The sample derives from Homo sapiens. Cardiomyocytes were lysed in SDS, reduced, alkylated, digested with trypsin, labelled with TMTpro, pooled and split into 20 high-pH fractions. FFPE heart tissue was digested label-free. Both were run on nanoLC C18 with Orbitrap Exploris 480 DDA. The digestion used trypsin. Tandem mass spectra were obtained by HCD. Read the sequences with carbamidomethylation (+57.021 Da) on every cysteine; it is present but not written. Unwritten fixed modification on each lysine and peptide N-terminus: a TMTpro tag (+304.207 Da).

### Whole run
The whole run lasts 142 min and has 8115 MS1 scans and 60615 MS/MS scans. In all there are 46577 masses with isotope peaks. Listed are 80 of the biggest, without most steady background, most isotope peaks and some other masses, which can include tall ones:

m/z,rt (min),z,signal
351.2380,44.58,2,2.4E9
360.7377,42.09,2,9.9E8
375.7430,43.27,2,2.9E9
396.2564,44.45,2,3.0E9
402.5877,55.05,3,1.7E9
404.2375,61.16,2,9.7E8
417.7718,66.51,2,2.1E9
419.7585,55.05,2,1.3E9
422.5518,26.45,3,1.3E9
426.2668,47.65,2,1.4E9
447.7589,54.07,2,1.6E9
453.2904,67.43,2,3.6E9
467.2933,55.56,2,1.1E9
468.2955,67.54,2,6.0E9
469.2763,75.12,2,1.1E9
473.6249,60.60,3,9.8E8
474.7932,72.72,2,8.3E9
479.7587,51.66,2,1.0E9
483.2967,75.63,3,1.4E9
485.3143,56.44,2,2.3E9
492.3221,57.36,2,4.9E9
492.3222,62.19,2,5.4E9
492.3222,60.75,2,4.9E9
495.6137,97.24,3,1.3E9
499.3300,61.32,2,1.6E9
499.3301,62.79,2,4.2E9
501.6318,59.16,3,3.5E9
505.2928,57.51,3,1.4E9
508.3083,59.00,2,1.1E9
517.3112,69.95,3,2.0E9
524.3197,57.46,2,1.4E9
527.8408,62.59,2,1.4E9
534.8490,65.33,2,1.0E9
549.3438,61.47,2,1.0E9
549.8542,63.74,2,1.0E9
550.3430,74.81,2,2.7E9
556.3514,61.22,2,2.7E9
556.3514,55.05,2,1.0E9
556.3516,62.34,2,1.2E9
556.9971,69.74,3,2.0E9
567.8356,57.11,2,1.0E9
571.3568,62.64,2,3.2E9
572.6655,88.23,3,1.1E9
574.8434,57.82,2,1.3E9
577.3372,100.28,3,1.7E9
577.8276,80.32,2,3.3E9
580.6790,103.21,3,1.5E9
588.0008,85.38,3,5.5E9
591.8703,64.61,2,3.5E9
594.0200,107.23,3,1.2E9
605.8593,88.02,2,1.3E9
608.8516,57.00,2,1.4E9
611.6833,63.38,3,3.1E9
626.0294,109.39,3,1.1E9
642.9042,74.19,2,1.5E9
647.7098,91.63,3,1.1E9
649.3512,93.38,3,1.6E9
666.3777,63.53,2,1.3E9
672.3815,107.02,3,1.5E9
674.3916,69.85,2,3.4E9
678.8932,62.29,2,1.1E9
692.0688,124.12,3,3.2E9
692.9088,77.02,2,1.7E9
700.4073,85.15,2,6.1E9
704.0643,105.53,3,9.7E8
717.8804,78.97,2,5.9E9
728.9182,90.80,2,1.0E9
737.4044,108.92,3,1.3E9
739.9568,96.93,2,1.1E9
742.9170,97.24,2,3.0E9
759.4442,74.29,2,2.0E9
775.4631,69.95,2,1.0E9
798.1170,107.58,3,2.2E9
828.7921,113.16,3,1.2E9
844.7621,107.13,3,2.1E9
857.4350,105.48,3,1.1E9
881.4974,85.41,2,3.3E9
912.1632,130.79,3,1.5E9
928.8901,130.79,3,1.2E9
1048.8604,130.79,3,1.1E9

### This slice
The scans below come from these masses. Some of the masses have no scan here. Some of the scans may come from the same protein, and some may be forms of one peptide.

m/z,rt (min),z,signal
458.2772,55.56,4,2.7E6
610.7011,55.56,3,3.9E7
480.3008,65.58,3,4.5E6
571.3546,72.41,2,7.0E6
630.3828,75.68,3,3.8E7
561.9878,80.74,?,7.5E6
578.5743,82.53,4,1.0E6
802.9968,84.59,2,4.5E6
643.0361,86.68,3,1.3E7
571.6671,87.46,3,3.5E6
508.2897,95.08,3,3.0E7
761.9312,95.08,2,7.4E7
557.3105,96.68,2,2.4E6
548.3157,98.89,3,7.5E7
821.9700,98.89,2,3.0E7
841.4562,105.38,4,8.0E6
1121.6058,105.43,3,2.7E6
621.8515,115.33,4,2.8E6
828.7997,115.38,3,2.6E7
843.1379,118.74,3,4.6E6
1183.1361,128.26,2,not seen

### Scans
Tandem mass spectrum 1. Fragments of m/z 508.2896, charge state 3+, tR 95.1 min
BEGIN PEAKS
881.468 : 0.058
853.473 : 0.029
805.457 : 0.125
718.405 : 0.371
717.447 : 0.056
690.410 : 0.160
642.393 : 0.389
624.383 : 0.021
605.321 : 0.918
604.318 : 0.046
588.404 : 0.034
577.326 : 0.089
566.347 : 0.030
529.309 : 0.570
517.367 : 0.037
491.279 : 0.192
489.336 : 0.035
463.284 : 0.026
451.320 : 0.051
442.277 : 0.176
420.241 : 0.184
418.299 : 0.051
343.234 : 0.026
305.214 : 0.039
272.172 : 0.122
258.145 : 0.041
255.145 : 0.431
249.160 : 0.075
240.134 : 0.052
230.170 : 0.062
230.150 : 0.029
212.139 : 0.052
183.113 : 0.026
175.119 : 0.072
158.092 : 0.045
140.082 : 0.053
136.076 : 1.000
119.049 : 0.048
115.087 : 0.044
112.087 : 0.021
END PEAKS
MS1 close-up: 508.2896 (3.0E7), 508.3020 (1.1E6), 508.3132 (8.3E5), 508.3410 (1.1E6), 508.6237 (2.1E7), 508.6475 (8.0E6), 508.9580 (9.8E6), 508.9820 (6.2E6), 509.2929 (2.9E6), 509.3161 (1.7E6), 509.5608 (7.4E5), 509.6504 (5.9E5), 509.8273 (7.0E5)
Fragment assignments: 112.087: imm(R-NH3) | 136.076: imm(Y) | 158.092: y1-NH3 | 175.119: y1 | 240.134: internal ISG-H2O | 255.145: y2-NH3 | 258.145: internal ISG | 272.172: y2 | 305.214: cleaved tag | 420.241: b1 | 442.277: y4 | 463.284: a2 | 491.279: b2 | 529.309: y5 | 577.326: a3 | 605.321: b3 | 624.383: y6-H2O | 642.393: y6 | 690.410: a4 | 718.405: b4 | 805.457: y7 | 853.473: a5 | 881.468: b5
Leading candidate: DANLYISGLPR
P(correct): 99%
Competing matches: none found

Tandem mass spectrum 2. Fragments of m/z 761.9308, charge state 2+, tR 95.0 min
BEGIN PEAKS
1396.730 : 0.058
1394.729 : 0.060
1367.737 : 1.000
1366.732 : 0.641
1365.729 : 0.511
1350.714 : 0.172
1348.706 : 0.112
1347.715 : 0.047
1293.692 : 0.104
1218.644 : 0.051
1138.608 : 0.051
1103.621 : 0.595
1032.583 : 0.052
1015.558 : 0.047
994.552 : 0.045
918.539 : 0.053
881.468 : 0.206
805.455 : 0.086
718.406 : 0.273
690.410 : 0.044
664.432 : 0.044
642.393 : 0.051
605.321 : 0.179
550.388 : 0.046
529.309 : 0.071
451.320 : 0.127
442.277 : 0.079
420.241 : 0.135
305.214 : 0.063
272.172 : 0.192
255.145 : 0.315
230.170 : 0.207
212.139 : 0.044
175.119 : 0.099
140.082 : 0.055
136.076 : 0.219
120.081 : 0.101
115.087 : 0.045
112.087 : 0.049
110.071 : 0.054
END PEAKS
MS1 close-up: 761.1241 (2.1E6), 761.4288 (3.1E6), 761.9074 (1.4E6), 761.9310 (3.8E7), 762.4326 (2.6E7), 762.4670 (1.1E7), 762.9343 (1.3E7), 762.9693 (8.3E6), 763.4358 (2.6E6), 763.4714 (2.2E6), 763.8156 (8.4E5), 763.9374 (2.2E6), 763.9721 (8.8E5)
The same neutral mass as scan 1, in a different charge state and at about the same time. Recurring here: that scan's b4, b5, y1, y2, y4, y5, y6 and y7.
Fragment assignments: 112.087: imm(R-NH3) | 136.076: imm(Y) | 175.119: y1 | 255.145: y2-NH3 | 272.172: y2 | 305.214: cleaved tag | 420.241: b1 | 442.277: y4 | 529.309: y5 | 605.321: b3 | 642.393: y6 | 690.410: a4 | 718.406: b4 | 805.455: y7 | 881.468: b5 | 918.539: y8 | 994.552: b6 | 1015.558: y9-NH3 | 1032.583: y9 | 1103.621: y10 | 1138.608: b8
Leading candidate: DANLYISGLPR
P(correct): 99%
Competing matches: none found

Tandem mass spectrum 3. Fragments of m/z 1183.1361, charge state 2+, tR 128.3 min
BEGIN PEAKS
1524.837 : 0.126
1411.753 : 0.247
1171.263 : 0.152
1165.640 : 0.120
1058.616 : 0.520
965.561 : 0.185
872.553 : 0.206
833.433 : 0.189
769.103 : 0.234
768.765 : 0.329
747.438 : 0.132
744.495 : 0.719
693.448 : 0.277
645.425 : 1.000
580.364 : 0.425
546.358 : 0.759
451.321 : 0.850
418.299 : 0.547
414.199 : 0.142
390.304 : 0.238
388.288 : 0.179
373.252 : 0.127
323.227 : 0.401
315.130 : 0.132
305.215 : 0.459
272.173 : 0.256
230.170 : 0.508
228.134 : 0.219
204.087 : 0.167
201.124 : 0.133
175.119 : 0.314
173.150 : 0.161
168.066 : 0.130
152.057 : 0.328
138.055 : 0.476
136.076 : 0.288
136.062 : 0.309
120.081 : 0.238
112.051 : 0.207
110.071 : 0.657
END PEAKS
Fragment assignments: nothing assigned
Leading candidate: unknown

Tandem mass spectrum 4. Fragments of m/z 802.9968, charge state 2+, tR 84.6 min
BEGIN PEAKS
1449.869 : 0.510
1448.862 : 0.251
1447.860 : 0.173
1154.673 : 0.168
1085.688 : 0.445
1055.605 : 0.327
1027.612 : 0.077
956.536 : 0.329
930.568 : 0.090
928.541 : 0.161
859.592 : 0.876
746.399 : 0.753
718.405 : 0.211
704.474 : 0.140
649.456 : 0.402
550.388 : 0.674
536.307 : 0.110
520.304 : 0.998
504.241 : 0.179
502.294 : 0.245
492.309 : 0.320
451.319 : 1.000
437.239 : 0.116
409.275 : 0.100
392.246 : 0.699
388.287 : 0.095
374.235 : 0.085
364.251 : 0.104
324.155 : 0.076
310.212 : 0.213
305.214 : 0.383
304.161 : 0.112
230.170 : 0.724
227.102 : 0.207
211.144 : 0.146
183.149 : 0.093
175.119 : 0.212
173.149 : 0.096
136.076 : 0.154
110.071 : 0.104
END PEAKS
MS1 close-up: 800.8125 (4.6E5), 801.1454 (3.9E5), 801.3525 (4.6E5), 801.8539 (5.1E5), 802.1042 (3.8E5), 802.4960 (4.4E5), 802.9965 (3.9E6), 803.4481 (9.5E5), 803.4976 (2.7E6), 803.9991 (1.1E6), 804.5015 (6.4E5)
Fragment assignments: 183.149: internal PL-CO | 211.144: internal PL | 227.102: internal PE | 305.214: cleaved tag | 310.212: internal PLV | 324.155: internal PEP | 364.251: a1 | 392.246: b1 | 437.239: internal PEPL | 451.319: y1 | 492.309: a2 | 502.294: b2-H2O | 520.304: b2 | 536.307: internal PEPLV | 550.388: y2 | 649.456: y3 | 718.405: a4 | 746.399: b4 | 859.592: y5 | 928.541: a6 | 956.536: b6 | 1027.612: a7 | 1055.605: b7 | 1085.688: y7 | 1154.673: b8
Leading candidate: SQPEPLVVK
P(correct): 99%
Competing matches: none found

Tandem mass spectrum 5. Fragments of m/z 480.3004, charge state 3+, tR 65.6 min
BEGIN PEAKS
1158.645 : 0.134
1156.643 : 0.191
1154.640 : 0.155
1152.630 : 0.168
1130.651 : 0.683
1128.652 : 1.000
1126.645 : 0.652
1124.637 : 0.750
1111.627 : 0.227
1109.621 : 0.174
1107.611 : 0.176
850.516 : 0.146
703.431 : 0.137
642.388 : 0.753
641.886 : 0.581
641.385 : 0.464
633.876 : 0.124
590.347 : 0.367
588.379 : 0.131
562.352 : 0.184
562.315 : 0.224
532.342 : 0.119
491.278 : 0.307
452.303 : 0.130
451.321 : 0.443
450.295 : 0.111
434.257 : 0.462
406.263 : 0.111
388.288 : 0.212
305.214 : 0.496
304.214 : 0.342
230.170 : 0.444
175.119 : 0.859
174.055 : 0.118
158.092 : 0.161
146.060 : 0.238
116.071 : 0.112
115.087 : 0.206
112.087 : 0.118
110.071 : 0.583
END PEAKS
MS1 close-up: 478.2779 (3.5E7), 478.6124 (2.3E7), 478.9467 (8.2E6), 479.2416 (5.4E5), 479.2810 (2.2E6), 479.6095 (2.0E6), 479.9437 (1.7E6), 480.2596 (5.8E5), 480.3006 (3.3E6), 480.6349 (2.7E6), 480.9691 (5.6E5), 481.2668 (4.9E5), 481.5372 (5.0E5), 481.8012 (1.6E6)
Fragment assignments: 112.087: imm(R-NH3) | 158.092: y1-NH3 | 175.119: y1 | 304.214: y2^2 | 305.214: cleaved tag | 406.263: a1 | 434.257: b1 | 491.278: b2 | 562.352: a3 | 590.347: b3 | 703.431: b4
Leading candidate: EGVLEKR
P(correct): 99%
Competing matches: none found

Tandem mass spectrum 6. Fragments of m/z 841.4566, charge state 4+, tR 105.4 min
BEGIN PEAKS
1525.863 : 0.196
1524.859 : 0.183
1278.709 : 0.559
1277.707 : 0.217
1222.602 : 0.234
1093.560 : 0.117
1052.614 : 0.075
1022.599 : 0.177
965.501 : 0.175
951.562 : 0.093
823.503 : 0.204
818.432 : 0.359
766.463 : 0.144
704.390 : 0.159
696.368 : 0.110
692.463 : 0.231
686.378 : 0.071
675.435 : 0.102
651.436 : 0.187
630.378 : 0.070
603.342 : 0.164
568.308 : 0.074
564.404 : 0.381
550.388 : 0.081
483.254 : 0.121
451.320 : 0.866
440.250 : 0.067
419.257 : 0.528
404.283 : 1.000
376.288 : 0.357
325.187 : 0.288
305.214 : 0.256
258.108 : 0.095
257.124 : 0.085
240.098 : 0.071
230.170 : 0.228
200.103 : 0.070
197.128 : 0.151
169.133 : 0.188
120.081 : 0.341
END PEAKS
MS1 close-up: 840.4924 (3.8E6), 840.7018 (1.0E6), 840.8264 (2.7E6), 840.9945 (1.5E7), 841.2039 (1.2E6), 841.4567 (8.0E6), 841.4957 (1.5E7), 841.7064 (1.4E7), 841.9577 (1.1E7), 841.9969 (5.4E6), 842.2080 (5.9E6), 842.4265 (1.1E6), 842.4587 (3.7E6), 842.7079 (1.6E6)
Fragment assignments: 120.081: imm(F) | 169.133: internal PV-CO | 197.128: internal PV | 200.103: internal AQ | 240.098: internal QE-H2O | 257.124: internal QQ | 258.108: internal QE | 305.214: cleaved tag | 325.187: internal PVQ | 419.257: b1 | 440.250: internal QPLT | 451.320: y1 | 564.404: y2 | 568.308: internal PLTQQ | 603.342: b3 | 675.435: y3-NH3 | 686.378: b4-H2O | 692.463: y3 | 696.368: internal PLTQQQ | 704.390: b4 | 818.432: b5 | 823.503: y4 | 951.562: y5 | 965.501: b6 | 1022.599: y6 | 1093.560: b7 | 1222.602: b8
Leading candidate: NPSTNFQEPVQPLTQQQVAQMQLK
P(correct): 99%
Competing matches: none found
Probably mixed in: VPEWVDTVK, charge 2, m/z 840.99; its peaks: 550.388: y2 | 630.378: b3 | 651.436: y3 | 766.463: y4 | 1277.707: y8

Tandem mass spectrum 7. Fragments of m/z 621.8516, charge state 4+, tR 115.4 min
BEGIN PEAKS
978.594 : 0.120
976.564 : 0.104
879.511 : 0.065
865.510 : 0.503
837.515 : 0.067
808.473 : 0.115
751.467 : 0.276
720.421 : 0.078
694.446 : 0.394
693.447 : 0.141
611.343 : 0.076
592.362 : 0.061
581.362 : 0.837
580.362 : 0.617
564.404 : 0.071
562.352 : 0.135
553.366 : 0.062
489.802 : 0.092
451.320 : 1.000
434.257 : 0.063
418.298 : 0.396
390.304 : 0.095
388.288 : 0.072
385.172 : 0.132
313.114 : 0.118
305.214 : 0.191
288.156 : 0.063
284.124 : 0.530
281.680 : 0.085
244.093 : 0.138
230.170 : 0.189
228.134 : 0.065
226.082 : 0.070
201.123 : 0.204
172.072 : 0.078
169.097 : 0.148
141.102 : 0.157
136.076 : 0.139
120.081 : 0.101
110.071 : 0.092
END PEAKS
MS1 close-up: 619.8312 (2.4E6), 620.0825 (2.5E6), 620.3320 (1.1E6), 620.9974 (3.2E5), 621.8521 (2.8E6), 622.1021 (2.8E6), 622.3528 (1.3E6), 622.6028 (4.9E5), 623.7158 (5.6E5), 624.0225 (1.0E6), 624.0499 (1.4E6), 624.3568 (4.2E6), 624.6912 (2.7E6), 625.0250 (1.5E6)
Fragment assignments: 136.076: imm(Y) | 141.102: internal PA-CO | 169.097: internal PA | 172.072: internal GN | 201.123: internal VT | 226.082: internal NE-H2O | 228.134: internal NL | 244.093: internal NE | 281.680: y2-H2O^2 | 284.124: internal PAD | 288.156: internal SVT | 305.214: cleaved tag | 385.172: internal TPAD | 390.304: a1 | 418.298: b1 | 451.320: y1 | 553.366: a2 | 562.352: y2-H2O | 580.362: y2 | 581.362: b2 | 693.447: y3 | 694.446: b3 | 751.467: b4 | 808.473: y4 | 837.515: a5 | 865.510: b5 | 879.511: y5 | 976.564: y6 | 978.594: b6
Leading candidate: LYIGNLNESVTPADLEK
P(correct): 99%
Competing matches: none found

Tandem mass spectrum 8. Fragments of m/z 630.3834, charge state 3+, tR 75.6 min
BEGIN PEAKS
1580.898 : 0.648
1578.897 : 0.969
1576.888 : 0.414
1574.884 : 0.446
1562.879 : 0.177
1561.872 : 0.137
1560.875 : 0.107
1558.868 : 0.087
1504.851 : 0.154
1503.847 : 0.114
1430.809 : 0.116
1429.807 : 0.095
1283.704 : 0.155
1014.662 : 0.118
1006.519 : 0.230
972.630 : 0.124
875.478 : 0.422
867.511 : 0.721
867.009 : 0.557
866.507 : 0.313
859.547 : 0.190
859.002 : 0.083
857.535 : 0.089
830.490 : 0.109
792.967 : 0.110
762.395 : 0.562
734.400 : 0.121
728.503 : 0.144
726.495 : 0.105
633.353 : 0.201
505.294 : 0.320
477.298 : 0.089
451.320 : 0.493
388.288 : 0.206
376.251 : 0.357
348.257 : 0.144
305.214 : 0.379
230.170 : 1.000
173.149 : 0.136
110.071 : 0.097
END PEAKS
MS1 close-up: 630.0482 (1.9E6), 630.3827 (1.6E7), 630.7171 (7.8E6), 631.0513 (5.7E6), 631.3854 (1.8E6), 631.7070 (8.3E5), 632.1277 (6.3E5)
Fragment assignments: 305.214: cleaved tag | 348.257: a1 | 376.251: b1 | 451.320: y1 | 477.298: a2 | 505.294: b2 | 633.353: b3 | 734.400: a4 | 762.395: b4 | 875.478: b5 | 1006.519: b6 | 1014.662: y3
Leading candidate: AEQEIMKK
P(correct): 99%
Competing matches: none found

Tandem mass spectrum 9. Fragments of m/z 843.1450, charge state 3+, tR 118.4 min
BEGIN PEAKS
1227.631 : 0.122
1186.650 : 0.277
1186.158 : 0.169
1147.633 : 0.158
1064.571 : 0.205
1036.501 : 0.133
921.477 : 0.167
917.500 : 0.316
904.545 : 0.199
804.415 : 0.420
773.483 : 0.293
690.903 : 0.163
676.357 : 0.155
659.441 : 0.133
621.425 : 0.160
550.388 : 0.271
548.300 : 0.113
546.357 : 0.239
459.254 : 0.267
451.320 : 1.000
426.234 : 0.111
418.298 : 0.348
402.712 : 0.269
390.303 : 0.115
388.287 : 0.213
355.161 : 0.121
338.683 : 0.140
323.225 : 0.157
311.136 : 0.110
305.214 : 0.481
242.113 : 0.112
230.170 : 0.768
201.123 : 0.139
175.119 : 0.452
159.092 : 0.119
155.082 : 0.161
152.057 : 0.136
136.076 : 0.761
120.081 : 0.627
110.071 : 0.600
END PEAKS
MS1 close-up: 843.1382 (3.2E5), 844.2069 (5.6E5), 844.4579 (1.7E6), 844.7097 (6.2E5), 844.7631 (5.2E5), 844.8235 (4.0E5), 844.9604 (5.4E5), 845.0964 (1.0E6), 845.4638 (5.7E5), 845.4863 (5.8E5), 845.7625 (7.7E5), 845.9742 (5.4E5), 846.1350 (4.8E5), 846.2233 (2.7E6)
Fragment assignments: 175.119: y1 | 305.214: cleaved tag | 390.303: a1 | 418.298: b1 | 690.903: b7^2 | 1147.633: y10
Leading candidate: LSKAEQDITTLEQSISR
P(correct): 60%
Competing matches: none found

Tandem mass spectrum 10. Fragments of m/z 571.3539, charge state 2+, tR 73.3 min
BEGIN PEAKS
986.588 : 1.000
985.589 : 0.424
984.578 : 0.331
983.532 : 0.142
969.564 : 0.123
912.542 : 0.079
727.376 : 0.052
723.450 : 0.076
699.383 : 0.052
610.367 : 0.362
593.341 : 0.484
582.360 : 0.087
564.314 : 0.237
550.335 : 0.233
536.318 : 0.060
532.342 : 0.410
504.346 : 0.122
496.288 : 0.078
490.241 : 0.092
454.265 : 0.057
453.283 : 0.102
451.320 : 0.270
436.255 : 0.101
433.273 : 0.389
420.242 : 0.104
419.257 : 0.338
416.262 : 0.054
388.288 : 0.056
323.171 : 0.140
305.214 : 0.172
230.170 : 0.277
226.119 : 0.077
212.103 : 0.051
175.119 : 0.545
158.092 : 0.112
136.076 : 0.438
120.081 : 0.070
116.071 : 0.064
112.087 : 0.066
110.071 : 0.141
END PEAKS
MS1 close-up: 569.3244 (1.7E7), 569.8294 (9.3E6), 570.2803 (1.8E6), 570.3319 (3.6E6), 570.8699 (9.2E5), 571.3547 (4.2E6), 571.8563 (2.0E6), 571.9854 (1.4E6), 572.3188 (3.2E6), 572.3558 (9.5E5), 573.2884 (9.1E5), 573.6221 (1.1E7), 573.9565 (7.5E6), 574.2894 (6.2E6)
Fragment assignments: 112.087: imm(R-NH3) | 158.092: y1-NH3 | 175.119: y1 | 305.214: cleaved tag | 323.171: internal PPQ | 416.262: y3 | 419.257: b1 | 436.255: internal IPPQ | 496.288: y4-NH3 | 504.346: a2 | 532.342: b2 | 593.341: y5-NH3 | 610.367: y5 | 723.450: y6
Leading candidate: NIPPQLR
P(correct): 95%
Competing matches: none found

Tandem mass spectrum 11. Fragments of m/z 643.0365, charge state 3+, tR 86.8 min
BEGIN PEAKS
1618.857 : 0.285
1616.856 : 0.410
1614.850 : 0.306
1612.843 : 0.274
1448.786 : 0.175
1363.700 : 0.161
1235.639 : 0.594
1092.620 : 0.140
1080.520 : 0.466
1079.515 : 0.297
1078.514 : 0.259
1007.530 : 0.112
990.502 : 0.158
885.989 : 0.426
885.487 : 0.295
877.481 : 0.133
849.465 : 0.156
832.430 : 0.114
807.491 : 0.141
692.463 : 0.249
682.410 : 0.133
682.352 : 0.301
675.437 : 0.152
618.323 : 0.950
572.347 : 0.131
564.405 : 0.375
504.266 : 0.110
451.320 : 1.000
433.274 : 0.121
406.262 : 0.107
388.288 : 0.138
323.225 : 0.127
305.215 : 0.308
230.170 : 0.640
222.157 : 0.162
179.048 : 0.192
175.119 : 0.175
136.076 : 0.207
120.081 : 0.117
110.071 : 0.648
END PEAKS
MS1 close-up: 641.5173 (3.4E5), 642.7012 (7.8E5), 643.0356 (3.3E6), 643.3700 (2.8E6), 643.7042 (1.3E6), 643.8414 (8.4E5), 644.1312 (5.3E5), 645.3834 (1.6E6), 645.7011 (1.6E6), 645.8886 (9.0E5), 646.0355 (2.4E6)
Fragment assignments: 305.215: cleaved tag | 433.274: b1 | 451.320: y1 | 504.266: b6^2 | 564.405: y2 | 572.347: b2-NH3 | 618.323: b8^2 | 675.437: y3-NH3 | 682.352: b9^2 | 692.463: y3 | 807.491: y4 | 832.430: b4-NH3 | 849.465: b4 | 990.502: b6-NH3 | 1007.530: b6 | 1235.639: b8 | 1363.700: b9
Leading candidate: QRMESALDQLK
P(correct): 99%
Competing matches: none found

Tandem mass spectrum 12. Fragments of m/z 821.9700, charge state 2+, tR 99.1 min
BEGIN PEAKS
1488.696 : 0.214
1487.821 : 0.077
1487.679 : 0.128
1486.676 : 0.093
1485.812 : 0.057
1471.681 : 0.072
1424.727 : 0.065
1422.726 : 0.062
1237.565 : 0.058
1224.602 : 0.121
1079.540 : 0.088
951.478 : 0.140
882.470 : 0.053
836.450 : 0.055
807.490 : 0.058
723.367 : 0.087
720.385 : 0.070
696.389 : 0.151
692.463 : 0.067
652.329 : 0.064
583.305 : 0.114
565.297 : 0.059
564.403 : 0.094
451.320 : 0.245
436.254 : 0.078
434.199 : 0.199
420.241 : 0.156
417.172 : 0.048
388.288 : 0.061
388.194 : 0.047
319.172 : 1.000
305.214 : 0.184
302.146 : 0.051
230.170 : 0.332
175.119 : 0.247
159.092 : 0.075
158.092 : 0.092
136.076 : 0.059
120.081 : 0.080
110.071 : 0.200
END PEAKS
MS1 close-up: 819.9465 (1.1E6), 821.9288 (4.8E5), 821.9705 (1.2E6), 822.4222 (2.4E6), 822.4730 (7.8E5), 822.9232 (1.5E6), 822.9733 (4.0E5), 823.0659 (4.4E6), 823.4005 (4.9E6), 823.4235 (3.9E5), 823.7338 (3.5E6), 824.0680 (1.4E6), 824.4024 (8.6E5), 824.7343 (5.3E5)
Compared with scan 11, the neutral mass is about 284.16 Da lighter. Shared peaks include scan 11's y1, y2, y3 and y4. Shifted by that mass: that scan's b4 to 565.297 (b2 here), b6 to 723.367 (b4 here), b8 to 951.478 (b6 here), b9 to 1079.540 (b7 here).
Fragment assignments: 305.214: cleaved tag | 436.254: b1 | 451.320: y1 | 564.403: y2 | 565.297: b2 | 652.329: b3 | 692.463: y3 | 723.367: b4 | 807.490: y4 | 836.450: b5 | 951.478: b6 | 1079.540: b7
Leading candidate: MESALDQLK
P(correct): 99%
Competing matches: none found

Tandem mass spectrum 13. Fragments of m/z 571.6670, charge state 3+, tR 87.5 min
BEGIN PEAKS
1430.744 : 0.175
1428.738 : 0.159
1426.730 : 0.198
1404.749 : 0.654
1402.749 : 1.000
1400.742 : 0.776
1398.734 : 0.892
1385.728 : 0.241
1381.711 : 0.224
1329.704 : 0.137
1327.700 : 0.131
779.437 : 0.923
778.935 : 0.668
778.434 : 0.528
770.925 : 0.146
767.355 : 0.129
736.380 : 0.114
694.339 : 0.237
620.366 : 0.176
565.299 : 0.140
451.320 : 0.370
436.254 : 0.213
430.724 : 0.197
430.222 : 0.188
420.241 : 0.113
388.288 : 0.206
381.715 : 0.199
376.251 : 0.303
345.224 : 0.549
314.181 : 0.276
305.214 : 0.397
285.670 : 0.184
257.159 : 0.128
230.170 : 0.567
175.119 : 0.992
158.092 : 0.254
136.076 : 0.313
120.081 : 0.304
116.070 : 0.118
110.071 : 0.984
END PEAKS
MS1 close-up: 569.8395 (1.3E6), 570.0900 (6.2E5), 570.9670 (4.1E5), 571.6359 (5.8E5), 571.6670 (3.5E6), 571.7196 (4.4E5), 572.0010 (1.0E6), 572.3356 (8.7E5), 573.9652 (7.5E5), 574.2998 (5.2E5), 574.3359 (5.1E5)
Fragment assignments: 158.092: y1-NH3 | 175.119: y1 | 305.214: cleaved tag | 345.224: y3 | 436.254: b1 | 565.299: b2 | 620.366: b5^2 | 694.339: b3
Leading candidate: MEELKEGLR
P(correct): 99%
Competing matches: none found

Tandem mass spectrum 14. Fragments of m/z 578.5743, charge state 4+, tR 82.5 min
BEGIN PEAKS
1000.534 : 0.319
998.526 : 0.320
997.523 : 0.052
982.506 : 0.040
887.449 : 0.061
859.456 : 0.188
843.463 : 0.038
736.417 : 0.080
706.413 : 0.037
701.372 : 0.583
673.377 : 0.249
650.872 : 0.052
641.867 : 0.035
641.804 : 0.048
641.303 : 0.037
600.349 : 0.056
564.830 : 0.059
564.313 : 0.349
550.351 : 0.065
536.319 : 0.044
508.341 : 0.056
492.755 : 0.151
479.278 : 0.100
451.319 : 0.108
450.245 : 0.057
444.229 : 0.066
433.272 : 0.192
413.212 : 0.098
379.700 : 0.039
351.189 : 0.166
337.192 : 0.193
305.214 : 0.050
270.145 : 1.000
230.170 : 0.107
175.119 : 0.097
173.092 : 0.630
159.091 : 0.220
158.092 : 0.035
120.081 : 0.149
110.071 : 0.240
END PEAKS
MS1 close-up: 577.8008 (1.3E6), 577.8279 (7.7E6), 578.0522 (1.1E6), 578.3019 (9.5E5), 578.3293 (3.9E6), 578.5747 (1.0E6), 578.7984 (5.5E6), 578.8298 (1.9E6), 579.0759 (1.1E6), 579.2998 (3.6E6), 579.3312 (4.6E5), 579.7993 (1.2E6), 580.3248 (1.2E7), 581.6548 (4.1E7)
Fragment assignments: 120.081: imm(F) | 305.214: cleaved tag | 451.319: y1 | 564.830: b4^2 | 600.349: b5^2 | 641.867: b6-H2O^2 | 650.872: b6^2
Leading candidate: KFEDATVQSDMK
P(correct): 90%
Competing matches: none found

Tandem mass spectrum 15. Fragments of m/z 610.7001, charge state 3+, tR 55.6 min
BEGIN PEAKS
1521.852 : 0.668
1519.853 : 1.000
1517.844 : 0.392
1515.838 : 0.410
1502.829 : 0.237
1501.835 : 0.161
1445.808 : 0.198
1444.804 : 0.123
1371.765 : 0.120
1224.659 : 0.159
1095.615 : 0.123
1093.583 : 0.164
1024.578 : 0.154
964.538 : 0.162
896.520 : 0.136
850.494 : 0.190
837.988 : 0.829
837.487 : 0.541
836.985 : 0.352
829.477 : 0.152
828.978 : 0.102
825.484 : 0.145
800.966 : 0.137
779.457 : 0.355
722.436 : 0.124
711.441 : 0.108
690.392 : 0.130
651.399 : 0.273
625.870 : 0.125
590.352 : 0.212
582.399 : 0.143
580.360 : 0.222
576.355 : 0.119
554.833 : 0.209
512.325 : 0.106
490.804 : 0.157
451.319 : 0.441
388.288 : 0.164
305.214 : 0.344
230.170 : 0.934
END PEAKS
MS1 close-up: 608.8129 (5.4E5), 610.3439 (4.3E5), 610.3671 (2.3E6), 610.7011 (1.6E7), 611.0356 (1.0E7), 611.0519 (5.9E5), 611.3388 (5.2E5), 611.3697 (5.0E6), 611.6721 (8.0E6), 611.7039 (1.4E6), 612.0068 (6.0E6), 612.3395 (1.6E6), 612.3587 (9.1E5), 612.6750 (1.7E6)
Fragment assignments: 305.214: cleaved tag | 451.319: y1 | 490.804: b3^2 | 554.833: b5^2 | 580.360: y2 | 590.352: b6^2 | 625.870: b7^2 | 651.399: y3 | 690.392: b8^2 | 722.436: y4 | 779.457: y5 | 850.494: y6 | 964.538: y7 | 1093.583: y8
Leading candidate: KENAGAAEK
P(correct): 99%
Competing matches: none found

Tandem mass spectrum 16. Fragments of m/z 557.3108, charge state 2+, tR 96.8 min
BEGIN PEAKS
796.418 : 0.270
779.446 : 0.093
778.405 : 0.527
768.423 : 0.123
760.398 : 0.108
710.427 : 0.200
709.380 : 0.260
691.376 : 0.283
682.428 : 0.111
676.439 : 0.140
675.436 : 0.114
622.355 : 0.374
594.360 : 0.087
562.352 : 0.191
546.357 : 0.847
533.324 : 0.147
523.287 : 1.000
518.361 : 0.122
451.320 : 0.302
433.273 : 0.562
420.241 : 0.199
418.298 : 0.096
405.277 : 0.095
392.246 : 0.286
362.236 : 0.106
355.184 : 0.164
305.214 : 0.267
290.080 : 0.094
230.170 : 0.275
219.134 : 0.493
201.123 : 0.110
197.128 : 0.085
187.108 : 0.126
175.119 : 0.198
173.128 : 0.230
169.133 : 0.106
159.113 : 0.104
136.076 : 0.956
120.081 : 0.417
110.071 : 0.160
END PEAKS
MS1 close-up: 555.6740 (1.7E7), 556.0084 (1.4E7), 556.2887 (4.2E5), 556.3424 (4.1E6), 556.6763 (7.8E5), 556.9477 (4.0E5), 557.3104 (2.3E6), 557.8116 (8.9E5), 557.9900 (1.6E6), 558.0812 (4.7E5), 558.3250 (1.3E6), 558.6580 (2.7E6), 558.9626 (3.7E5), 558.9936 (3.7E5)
Fragment assignments: 201.123: y2-H2O | 219.134: y2 | 305.214: cleaved tag | 392.246: b1 | 523.287: b2 | 594.360: a3 | 622.355: b3 | 691.376: b4-H2O | 709.380: b4 | 768.423: a5 | 778.405: b5-H2O | 796.418: b5
Leading candidate: SMVSSVSL
P(correct): 99%
Competing matches: none found

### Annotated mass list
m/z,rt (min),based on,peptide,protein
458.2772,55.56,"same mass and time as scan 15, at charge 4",KENAGAAEK,IGF2BP1 (or a close relative)
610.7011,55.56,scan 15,KENAGAAEK,IGF2BP1 (or a close relative)
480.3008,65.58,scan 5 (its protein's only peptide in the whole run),EGVLEKR,PHLDA3 (or a close relative) (rests on one peptide)
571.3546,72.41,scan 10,NIPPQLR,IGF2BP1
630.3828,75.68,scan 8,AEQEIMKK,IGF2BP1
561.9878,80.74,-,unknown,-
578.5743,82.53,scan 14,KFEDATVQSDMK,HSPA2
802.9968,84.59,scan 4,SQPEPLVVK,SELENBP1
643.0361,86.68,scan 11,QRMESALDQLK,TALDO1
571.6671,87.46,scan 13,MEELKEGLR,LRRFIP2
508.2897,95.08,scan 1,DANLYISGLPR,ELAVL1
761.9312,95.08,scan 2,DANLYISGLPR,ELAVL1
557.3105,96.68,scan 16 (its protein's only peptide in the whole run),SMVSSVSL,TTC39A (rests on one peptide)
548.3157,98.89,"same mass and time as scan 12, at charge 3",MESALDQLK,TALDO1
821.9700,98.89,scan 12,MESALDQLK,TALDO1
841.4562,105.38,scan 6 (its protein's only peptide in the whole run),NPSTNFQEPVQPLTQQQVAQMQLK,SRM (rests on one peptide)
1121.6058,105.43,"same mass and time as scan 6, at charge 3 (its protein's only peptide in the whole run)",NPSTNFQEPVQPLTQQQVAQMQLK,SRM (rests on one peptide)
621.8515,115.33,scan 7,LYIGNLNESVTPADLEK,IGF2BP1
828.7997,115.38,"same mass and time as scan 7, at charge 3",LYIGNLNESVTPADLEK,IGF2BP1
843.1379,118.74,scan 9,LSKAEQDITTLEQSISR (uncertain),"LRRFIP2, if the peptide is right"
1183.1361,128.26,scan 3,unknown,-

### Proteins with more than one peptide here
- Scans 7, 8, 10 and 15: 4 peptides of Insulin-like growth factor 2 mRNA-binding protein 1 (IGF2BP1, Q9NZI8). These scans cover residues 4-20, 87-93, 234-242 and 339-346 of its 577 residues. 1 of the peptides could also come from a close relative.
- Scans 11 and 12: 2 peptides of Transaldolase (TALDO1, P37837). These scans cover residues 9-19 of its 337 residues.